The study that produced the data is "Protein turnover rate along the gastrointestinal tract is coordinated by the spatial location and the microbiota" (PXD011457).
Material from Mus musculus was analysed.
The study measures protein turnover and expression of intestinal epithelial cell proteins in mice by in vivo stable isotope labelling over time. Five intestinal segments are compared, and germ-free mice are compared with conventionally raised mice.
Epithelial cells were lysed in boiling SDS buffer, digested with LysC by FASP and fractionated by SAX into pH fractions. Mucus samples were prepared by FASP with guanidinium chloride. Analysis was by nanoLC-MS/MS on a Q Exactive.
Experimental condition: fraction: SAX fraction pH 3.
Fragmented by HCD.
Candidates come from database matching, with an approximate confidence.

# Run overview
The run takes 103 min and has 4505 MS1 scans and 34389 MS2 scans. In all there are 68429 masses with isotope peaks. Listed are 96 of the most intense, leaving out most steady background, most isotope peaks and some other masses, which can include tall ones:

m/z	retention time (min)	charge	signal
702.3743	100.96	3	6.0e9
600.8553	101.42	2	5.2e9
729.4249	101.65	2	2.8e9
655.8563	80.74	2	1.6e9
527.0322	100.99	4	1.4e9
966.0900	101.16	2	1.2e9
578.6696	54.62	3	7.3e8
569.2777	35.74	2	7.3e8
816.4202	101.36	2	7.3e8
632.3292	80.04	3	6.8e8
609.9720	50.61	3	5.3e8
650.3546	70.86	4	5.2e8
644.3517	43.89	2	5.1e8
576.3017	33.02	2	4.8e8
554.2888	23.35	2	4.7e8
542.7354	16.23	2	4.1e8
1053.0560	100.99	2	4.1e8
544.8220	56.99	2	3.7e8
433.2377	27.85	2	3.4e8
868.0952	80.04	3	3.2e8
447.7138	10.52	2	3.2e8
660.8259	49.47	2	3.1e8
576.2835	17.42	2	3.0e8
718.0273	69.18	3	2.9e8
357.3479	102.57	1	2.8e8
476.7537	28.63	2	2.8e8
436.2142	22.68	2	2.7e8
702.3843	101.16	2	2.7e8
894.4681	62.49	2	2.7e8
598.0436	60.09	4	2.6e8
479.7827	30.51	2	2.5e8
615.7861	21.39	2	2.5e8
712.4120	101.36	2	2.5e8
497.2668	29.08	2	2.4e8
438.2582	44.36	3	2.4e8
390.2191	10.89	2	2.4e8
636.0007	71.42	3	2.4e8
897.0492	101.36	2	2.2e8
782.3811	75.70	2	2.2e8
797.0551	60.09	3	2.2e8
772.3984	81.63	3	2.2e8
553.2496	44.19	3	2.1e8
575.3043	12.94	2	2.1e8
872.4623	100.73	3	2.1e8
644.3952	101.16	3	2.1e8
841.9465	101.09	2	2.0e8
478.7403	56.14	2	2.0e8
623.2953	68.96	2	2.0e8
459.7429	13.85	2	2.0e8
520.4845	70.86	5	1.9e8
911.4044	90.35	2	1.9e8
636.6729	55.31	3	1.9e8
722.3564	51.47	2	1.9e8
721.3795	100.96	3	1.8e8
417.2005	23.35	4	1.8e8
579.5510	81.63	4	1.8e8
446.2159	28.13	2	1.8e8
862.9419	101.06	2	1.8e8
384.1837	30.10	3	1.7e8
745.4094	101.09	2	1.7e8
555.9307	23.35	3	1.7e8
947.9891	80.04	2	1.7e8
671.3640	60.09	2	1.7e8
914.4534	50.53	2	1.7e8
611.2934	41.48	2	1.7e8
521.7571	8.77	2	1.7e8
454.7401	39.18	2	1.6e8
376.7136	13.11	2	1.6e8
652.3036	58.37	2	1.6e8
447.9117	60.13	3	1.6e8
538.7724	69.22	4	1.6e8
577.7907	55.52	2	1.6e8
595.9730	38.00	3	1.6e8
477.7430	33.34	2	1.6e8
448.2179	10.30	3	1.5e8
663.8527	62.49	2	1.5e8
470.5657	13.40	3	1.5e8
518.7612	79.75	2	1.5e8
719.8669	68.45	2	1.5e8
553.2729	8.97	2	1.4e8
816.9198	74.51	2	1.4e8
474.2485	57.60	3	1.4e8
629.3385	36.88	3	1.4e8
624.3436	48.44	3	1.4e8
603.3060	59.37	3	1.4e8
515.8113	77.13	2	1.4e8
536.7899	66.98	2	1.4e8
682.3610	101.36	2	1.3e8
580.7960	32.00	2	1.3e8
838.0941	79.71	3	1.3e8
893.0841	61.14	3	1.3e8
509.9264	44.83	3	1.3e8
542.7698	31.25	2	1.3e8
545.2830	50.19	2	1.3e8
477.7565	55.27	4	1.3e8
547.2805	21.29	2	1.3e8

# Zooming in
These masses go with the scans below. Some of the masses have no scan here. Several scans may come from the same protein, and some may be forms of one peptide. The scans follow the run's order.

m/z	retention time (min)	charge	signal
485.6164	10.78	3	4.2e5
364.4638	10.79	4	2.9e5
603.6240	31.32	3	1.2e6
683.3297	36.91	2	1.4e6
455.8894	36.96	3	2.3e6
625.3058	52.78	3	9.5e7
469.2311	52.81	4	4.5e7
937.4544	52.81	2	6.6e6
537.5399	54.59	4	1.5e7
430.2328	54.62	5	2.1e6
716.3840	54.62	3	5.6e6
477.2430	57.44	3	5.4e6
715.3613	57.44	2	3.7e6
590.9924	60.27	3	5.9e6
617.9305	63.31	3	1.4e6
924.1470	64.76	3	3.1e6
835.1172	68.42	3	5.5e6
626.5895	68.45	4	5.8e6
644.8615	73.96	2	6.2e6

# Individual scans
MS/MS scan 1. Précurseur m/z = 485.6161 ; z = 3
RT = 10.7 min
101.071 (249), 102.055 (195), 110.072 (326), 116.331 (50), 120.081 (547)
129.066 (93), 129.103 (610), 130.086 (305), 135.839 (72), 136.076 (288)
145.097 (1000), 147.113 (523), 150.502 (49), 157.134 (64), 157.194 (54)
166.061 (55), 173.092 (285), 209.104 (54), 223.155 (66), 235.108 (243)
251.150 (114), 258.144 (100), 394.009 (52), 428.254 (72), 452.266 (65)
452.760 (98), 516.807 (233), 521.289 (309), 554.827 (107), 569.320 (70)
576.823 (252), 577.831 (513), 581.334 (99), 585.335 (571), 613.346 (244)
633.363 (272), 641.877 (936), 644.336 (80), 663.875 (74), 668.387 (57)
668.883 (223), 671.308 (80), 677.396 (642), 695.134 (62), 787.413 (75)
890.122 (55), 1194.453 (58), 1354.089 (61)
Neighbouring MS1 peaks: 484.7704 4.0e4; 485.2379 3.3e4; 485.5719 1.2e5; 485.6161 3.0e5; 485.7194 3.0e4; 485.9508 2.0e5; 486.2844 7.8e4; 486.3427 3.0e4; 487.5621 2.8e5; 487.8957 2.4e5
Peptide call: TALHLRARQNFK
Match probability: 99%
Marked peaks: 147.113: y1, 516.807: y8²⁺, 585.335: y9²⁺, 641.877: y10²⁺, 428.254: y10³⁺, 677.396: y11²⁺, 173.092: b2, 581.334: b10²⁺, 129.103: y1-H2O, 130.086: y1-NH3, 576.823: y9-NH3²⁺, 633.363: y10-NH3²⁺, 668.883: y11-NH3²⁺, 145.097: a2, 223.155: int(LH-CO), 251.150: int(LH), 101.071: Imm-Q, 110.072: Imm-H, 120.081: Imm-F

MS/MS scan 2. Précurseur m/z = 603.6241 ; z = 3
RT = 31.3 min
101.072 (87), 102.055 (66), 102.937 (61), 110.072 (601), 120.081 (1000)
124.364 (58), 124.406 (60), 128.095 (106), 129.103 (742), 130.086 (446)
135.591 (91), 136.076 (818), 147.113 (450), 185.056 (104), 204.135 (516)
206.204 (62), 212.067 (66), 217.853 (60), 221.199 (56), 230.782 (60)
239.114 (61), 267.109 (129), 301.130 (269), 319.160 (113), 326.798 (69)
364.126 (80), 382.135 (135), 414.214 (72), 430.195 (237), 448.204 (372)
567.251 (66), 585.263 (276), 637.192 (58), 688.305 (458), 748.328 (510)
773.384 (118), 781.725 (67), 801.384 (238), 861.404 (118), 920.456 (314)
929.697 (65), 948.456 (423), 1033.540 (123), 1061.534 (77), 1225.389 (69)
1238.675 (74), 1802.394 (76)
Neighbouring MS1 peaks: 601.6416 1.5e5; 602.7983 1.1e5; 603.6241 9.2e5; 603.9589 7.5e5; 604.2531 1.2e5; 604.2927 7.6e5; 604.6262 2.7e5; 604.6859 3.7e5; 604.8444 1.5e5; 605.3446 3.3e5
Peptide call: DNSTRNIFIYHEDGK
Match probability: 98%
Marked peaks: 147.113: y1, 204.135: y2, 319.160: y3, 448.204: y4, 585.263: y5, 748.328: y6, 861.404: y7, 688.305: b6, 801.384: b7, 948.456: b8, 1061.534: b9, 129.103: y1-H2O, 130.086: y1-NH3, 430.195: y4-H2O, 567.251: y5-H2O, 212.067: b2-H2O, 920.456: a8, 1033.540: a9, 239.114: int(HE-CO), 267.109: int(HE), 301.130: int(YH), 364.126: int(HED-H2O), 382.135: int(HED), 414.214: int(IYH), 102.055: Imm-E, 110.072: Imm-H, 120.081: Imm-F, 136.076: Imm-Y

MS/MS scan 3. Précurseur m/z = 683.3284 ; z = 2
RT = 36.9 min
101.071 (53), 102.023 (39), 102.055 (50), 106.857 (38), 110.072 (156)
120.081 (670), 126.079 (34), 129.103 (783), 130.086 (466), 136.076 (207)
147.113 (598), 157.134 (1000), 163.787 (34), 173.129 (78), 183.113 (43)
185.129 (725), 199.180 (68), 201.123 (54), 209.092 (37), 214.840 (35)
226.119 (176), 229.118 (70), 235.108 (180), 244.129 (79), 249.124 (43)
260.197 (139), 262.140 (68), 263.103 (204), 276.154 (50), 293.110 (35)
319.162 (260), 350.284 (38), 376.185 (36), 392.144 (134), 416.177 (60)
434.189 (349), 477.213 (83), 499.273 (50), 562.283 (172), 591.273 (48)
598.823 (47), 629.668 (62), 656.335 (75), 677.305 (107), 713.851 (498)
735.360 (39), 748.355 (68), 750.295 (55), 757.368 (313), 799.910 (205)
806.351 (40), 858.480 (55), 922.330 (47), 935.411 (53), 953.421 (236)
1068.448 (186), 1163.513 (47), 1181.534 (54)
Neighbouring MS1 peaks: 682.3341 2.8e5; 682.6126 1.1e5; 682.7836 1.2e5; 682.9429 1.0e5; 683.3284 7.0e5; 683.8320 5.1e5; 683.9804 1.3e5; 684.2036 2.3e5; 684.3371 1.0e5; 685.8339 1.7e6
Peptide call: ALLDFEDKN[+0.9840]GDK
Match probability: 99%
Marked peaks: 147.113: y1, 262.140: y2, 319.162: y3, 434.189: y4, 562.283: y5, 677.305: y6, 806.351: y7, 953.421: y8, 477.213: y8²⁺, 1068.448: y9, 1181.534: y10, 591.273: y10²⁺, 185.129: b2, 129.103: y1-H2O, 130.086: y1-NH3, 244.129: y2-H2O, 416.177: y4-H2O, 935.411: y8-H2O, 1163.513: y10-H2O, 157.134: a2, 201.123: int(LD-CO), 229.118: int(LD), 235.108: int(DF-CO), 263.103: int(DF), 376.185: int(LDF), 392.144: int(DFE), 102.055: Imm-E, 120.081: Imm-F

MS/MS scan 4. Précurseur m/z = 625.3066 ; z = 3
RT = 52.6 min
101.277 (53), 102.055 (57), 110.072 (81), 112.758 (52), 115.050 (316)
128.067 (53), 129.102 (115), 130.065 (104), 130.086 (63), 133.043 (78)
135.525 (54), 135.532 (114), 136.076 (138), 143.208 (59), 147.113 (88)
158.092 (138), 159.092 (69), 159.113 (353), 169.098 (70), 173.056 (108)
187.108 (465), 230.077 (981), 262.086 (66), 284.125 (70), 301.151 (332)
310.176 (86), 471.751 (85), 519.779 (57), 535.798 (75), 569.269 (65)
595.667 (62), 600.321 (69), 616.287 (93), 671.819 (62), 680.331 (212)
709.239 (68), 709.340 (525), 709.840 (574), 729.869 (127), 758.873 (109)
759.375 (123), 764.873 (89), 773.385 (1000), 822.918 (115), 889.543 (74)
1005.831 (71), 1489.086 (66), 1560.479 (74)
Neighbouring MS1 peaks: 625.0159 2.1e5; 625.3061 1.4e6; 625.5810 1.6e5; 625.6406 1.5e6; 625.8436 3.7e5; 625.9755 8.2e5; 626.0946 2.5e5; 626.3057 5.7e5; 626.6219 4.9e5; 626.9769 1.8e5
Peptide call: GGDVSVC[+57.0215]EWYRRVYK
Match probability: 99%
Marked peaks: 147.113: y1, 310.176: y2, 535.798: y7²⁺, 600.321: y8²⁺, 680.331: y9²⁺, 729.869: y10²⁺, 773.385: y11²⁺, 822.918: y12²⁺, 115.050: b2, 230.077: b3, 129.102: y1-H2O, 130.086: y1-NH3, 671.819: y9-NH3²⁺, 764.873: y11-NH3²⁺, 159.113: int(VS-CO), 169.098: int(VS-H2O), 173.056: int(GD), 187.108: int(VS), 102.055: Imm-E, 133.043: Imm-C(cam), 136.076: Imm-Y, 159.092: Imm-W

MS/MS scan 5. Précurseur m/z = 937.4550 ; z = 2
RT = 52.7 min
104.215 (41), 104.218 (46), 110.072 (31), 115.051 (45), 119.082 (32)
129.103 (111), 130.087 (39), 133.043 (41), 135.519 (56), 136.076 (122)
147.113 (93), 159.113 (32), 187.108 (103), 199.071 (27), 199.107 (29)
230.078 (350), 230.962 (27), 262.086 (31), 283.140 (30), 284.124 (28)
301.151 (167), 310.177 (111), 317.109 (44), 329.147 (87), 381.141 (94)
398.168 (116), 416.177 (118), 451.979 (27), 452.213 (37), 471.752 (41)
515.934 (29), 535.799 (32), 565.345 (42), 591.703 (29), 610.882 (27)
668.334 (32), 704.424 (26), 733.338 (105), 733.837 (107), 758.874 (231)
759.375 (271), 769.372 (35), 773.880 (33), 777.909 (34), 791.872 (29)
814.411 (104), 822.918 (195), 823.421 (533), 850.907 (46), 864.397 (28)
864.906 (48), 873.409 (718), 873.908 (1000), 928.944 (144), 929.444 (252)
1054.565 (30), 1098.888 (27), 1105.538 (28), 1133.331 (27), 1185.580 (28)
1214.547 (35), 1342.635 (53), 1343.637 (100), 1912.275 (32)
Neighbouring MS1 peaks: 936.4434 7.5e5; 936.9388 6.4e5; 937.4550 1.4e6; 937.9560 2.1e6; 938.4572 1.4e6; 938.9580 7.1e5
The same neutral mass as scan 4, in a different charge state and at about the same time. Shared peaks include that scan's b2, b3, y1, y2, y7²⁺ and y12²⁺.
Peptide call: GGDVSVC[+57.0215]EWYRRVYK
Match probability: 99%
Marked peaks: 147.113: y1, 310.177: y2, 565.345: y4, 535.799: y7²⁺, 822.918: y12²⁺, 115.051: b2, 230.078: b3, 329.147: b4, 416.177: b5, 733.338: b12²⁺, 864.397: b14²⁺, 129.103: y1-H2O, 130.087: y1-NH3, 704.424: y5-NH3, 1342.635: y9-NH3, 814.411: y12-NH3²⁺, 398.168: b5-H2O, 301.151: a4, 928.944: precursor-NH3²⁺, 133.043: Imm-C(cam), 136.076: Imm-Y, 733.837: b12²⁺ iso1, 864.906: b14²⁺ iso1, 929.444: precursor-NH3²⁺ iso1

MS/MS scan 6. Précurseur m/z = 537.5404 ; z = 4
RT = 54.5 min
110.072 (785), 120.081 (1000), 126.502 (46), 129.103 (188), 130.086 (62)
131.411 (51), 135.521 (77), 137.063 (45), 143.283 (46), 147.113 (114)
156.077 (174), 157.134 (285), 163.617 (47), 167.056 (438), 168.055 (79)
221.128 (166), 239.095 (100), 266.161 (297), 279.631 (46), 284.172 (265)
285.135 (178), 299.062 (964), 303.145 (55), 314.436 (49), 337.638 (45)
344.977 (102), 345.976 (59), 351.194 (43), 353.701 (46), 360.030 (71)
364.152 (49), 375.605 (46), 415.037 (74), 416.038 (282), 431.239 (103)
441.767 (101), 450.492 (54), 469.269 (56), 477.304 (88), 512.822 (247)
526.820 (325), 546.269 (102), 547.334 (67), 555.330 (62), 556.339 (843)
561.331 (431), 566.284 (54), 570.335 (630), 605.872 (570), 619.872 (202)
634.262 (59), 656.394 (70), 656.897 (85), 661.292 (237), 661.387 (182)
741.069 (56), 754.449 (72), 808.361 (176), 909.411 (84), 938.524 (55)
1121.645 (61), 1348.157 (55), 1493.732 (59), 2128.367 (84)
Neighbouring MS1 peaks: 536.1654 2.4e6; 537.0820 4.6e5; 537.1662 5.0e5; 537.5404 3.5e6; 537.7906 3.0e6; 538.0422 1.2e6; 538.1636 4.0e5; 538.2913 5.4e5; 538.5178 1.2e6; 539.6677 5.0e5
Peptide call: AIASRVRGAVASVTFDDFHK
Match probability: 99%
Marked peaks: 147.113: y1, 284.172: y2, 431.239: y3, 546.269: y4, 661.292: y5, 808.361: y6, 909.411: y7, 441.767: b9²⁺, 526.820: b11²⁺, 570.335: b12²⁺, 619.872: b13²⁺, 129.103: y1-H2O, 130.086: y1-NH3, 266.161: y2-H2O, 1121.645: b12-H2O, 561.331: b12-H2O²⁺, 661.387: b14-H2O²⁺, 157.134: a2, 285.135: int(FH), 364.152: int(TFD), 110.072: Imm-H, 120.081: Imm-F

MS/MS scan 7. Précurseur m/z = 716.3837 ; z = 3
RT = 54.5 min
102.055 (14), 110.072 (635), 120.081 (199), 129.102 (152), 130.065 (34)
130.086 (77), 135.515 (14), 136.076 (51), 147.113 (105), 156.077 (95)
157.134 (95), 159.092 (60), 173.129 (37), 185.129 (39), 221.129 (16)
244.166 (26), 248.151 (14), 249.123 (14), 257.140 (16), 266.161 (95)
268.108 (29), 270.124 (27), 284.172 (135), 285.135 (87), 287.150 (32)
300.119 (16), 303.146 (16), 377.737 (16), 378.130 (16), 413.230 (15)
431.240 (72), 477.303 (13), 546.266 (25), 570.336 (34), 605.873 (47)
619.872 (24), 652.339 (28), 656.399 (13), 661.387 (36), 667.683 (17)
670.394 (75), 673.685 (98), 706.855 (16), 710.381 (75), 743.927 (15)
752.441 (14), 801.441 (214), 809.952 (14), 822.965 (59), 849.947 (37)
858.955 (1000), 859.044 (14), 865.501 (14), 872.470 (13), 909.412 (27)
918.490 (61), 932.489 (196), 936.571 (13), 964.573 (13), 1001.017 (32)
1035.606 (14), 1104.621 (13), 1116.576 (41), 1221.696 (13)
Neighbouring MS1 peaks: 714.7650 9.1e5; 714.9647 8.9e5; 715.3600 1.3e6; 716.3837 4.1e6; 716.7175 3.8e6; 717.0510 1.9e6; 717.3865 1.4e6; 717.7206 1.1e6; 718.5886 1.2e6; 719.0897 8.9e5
Same neutral mass as scan 6, in a different charge state and at about the same time. The peaks in common include scan 6's b12²⁺, b13²⁺, y1, y2, y3, y4 and y7.
Peptide call: AIASRVRGAVASVTFDDFHK
Match probability: 99%
Marked peaks: 147.113: y1, 284.172: y2, 431.240: y3, 546.266: y4, 909.412: y7, 185.129: b2, 377.737: b7²⁺, 570.336: b12²⁺, 619.872: b13²⁺, 670.394: b14²⁺, 743.927: b15²⁺, 801.441: b16²⁺, 858.955: b17²⁺, 932.489: b18²⁺, 1001.017: b19²⁺, 129.102: y1-H2O, 130.086: y1-NH3, 266.161: y2-H2O, 413.230: y3-H2O, 865.501: b9-NH3, 964.573: b10-NH3, 1035.606: b11-NH3, 1221.696: b13-NH3, 661.387: b14-H2O²⁺, 849.947: b17-H2O²⁺, 157.134: a2, 710.381: precursor-H2O³⁺, 221.129: int(TF-CO), 249.123: int(TF), 257.140: int(FH-CO), 285.135: int(FH), 378.130: int(FDD), 110.072: Imm-H, 120.081: Imm-F

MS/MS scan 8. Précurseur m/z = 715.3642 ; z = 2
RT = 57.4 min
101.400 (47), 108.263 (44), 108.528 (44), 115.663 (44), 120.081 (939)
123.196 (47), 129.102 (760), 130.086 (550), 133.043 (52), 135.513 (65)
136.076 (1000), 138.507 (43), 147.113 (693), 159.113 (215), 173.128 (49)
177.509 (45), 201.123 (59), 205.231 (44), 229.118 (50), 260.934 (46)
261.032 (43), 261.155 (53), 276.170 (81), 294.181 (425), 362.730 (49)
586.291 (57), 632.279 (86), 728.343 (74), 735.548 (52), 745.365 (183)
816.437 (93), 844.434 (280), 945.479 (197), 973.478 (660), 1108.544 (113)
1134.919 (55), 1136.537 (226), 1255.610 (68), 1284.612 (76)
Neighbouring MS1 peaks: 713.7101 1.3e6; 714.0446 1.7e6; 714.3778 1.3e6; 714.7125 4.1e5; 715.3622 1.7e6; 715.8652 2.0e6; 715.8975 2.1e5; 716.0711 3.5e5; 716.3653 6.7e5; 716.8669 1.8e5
Peptide call: VTC[+57.0215]RDLVEYFK
Match probability: 99%
Marked peaks: 147.113: y1, 294.181: y2, 586.291: y4, 201.123: b2, 632.279: b5, 745.365: b6, 844.434: b7, 973.478: b8, 1136.537: b9, 129.102: y1-H2O, 130.086: y1-NH3, 276.170: y2-H2O, 728.343: b6-NH3, 173.128: a2, 816.437: a7, 945.479: a8, 1108.544: a9, 229.118: int(DL), 120.081: Imm-F, 133.043: Imm-C(cam), 136.076: Imm-Y

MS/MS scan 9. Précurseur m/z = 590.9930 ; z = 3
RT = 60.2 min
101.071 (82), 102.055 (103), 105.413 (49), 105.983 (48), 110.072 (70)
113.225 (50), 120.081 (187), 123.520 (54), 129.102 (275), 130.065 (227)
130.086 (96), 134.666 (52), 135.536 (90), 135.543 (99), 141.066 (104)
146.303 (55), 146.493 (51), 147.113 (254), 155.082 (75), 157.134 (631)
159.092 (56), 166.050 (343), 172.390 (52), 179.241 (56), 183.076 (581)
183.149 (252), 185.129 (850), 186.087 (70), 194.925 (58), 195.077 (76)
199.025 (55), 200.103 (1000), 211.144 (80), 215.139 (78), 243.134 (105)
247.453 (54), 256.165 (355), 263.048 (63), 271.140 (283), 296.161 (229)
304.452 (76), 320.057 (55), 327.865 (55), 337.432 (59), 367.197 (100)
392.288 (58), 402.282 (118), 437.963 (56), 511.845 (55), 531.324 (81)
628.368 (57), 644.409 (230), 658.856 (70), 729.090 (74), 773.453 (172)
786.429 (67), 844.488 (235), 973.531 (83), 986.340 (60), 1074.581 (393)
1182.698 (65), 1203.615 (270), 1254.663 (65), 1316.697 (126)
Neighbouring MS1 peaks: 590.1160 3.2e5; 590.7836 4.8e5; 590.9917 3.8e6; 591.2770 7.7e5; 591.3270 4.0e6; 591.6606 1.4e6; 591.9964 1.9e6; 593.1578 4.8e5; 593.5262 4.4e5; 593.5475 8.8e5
Peptide call: AQALAIETEAELERVK
Match probability: 99%
Marked peaks: 147.113: y1, 402.282: y3, 531.324: y4, 644.409: y5, 773.453: y6, 844.488: y7, 973.531: y8, 1074.581: y9, 1203.615: y10, 1316.697: y11, 658.856: y11²⁺, 786.429: y14²⁺, 200.103: b2, 271.140: b3, 129.102: y1-H2O, 130.086: y1-NH3, 183.076: b2-NH3, 367.197: b4-NH3, 157.134: int(AL-CO), 185.129: int(AL), 215.139: int(IE-CO), 243.134: int(IE), 256.165: int(ALA), 101.071: Imm-Q, 102.055: Imm-E

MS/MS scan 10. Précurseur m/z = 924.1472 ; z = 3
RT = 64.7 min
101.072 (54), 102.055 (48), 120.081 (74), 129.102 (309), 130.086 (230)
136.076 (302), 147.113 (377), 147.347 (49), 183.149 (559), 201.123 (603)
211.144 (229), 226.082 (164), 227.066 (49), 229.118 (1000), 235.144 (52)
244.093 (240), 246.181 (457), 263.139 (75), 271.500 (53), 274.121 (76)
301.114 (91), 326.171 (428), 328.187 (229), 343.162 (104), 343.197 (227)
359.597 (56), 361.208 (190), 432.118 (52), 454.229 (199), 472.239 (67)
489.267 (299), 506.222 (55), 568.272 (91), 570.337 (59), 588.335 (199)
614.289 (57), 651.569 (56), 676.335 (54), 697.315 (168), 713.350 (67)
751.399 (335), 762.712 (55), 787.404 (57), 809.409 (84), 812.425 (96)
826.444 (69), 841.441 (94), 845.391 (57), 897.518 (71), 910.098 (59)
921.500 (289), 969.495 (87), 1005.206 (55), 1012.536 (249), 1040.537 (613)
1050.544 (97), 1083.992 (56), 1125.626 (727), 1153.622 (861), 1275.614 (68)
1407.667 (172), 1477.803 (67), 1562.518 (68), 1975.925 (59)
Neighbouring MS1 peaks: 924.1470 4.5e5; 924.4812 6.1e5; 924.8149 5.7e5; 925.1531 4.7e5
Peptide call: VEVVEERQAIPLDQNEGIYVQDVK
Match probability: 99%
Marked peaks: 147.113: y1, 246.181: y2, 361.208: y3, 489.267: y4, 588.335: y5, 751.399: y6, 921.500: y8, 1050.544: y9, 1407.667: y12, 809.409: y14²⁺, 229.118: b2, 328.187: b3, 841.441: b7, 969.495: b8, 1040.537: b9, 1153.622: b10, 129.102: y1-H2O, 130.086: y1-NH3, 343.197: y3-H2O, 472.239: y4-NH3, 1275.614: y11-NH3, 201.123: a2, 1012.536: a9, 1125.626: a10, 183.149: int(IP-CO), 211.144: int(IP), 235.144: int(YV-CO), 244.093: int(DQ), 263.139: int(YV), 301.114: int(NEG), 326.171: int(PLD), 343.162: int(VQD), 454.229: int(PLDQ), 506.222: int(YVQD), 568.272: int(PLDQN), 697.315: int(PLDQNE), 101.072: Imm-Q, 102.055: Imm-E, 136.076: Imm-Y

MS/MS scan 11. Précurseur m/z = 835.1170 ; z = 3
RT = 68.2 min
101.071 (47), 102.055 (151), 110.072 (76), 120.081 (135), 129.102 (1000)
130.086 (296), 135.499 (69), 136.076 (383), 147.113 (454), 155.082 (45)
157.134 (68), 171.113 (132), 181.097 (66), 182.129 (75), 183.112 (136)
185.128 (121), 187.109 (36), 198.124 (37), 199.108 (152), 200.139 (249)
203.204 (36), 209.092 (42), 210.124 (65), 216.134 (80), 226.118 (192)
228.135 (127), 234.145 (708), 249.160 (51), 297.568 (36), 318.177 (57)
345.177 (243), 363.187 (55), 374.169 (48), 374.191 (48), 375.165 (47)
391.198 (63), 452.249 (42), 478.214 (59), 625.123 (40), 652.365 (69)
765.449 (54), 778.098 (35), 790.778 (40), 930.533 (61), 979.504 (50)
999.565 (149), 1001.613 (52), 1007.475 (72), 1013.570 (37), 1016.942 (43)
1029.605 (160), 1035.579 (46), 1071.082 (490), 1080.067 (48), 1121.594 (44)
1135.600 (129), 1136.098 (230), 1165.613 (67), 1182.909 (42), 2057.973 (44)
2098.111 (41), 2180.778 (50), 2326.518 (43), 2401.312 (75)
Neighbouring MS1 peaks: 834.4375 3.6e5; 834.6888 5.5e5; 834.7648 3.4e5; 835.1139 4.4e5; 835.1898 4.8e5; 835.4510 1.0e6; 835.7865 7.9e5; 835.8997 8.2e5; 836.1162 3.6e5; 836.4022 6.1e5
Peptide call: LAIAERYLVPQARTLC[+57.0215]GLDESK
Match probability: 90%
Marked peaks: 147.113: y1, 234.145: y2, 363.187: y3, 478.214: y4, 185.128: b2, 930.533: b8, 1029.605: b9, 1013.570: b18²⁺, 1071.082: b19²⁺, 1135.600: b20²⁺, 129.102: y1-H2O, 130.086: y1-NH3, 216.134: y2-H2O, 345.177: y3-H2O, 157.134: a2, 1001.613: a9, 171.113: int(GL), 198.124: int(PQ-CO), 226.118: int(PQ), 101.071: Imm-Q, 102.055: Imm-E, 136.076: Imm-Y, 1136.098: b20²⁺ iso1

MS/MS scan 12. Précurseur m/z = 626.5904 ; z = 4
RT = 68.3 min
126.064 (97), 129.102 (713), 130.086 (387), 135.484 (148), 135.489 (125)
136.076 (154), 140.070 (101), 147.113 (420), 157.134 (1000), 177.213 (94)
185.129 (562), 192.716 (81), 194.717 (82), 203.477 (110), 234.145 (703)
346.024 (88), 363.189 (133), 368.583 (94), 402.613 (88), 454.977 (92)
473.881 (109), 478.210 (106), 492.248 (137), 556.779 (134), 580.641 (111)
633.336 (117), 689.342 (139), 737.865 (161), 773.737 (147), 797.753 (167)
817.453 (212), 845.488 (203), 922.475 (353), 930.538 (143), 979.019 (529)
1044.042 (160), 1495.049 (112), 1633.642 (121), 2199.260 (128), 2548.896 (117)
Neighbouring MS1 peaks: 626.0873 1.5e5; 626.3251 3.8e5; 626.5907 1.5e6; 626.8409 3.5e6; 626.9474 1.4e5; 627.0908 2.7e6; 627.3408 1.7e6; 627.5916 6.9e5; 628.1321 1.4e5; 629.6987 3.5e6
The same neutral mass as scan 11, at another charge and at about the same time. Shared peaks include scan 11's b2, b8, y1, y2, y3 and y4.
Peptide call: LAIAERYLVPQARTLC[+57.0215]GLDESK
Match probability: 90%
Marked peaks: 147.113: y1, 234.145: y2, 363.189: y3, 478.210: y4, 689.342: y12²⁺, 737.865: y13²⁺, 492.248: y13³⁺, 773.737: y20³⁺, 185.129: b2, 817.453: b7, 930.538: b8, 129.102: y1-H2O, 130.086: y1-NH3, 157.134: a2, 136.076: Imm-Y

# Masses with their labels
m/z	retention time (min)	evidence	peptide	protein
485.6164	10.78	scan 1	TALHLRARQNFK	Mvp
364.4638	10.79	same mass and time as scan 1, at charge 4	TALHLRARQNFK	Mvp
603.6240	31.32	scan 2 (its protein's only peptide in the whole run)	DNSTRNIFIYHEDGK	Adap1 (rests on one peptide)
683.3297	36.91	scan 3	ALLDFEDKN[+0.9840]GDK	Mvp
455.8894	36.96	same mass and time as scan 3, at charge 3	ALLDFEDKN[+0.9840]GDK	Mvp
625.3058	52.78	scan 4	GGDVSVC[+57.0215]EWYRRVYK	Cox6b1
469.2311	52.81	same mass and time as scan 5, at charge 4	GGDVSVC[+57.0215]EWYRRVYK	Cox6b1
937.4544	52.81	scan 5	GGDVSVC[+57.0215]EWYRRVYK	Cox6b1
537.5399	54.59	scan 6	AIASRVRGAVASVTFDDFHK	Mvp
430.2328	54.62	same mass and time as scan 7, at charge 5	AIASRVRGAVASVTFDDFHK	Mvp
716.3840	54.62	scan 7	AIASRVRGAVASVTFDDFHK	Mvp
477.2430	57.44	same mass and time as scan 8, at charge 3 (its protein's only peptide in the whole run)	VTC[+57.0215]RDLVEYFK	Atl2 (rests on one peptide)
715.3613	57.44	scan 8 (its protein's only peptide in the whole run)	VTC[+57.0215]RDLVEYFK	Atl2 (rests on one peptide)
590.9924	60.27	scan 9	AQALAIETEAELERVK	Mvp
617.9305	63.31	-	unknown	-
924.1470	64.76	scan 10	VEVVEERQAIPLDQNEGIYVQDVK	Mvp
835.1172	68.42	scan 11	LAIAERYLVPQARTLC[+57.0215]GLDESK	Lonp1
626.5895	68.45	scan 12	LAIAERYLVPQARTLC[+57.0215]GLDESK	Lonp1
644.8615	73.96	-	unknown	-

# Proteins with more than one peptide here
- Scans 1, 3, 6, 7, 9 and 10: 5 peptides of Major vault protein (Mvp, Q9EQK5). These scans cover residues 125-136, 225-236, 371-394, 574-593 and 748-763 of its 861 residues.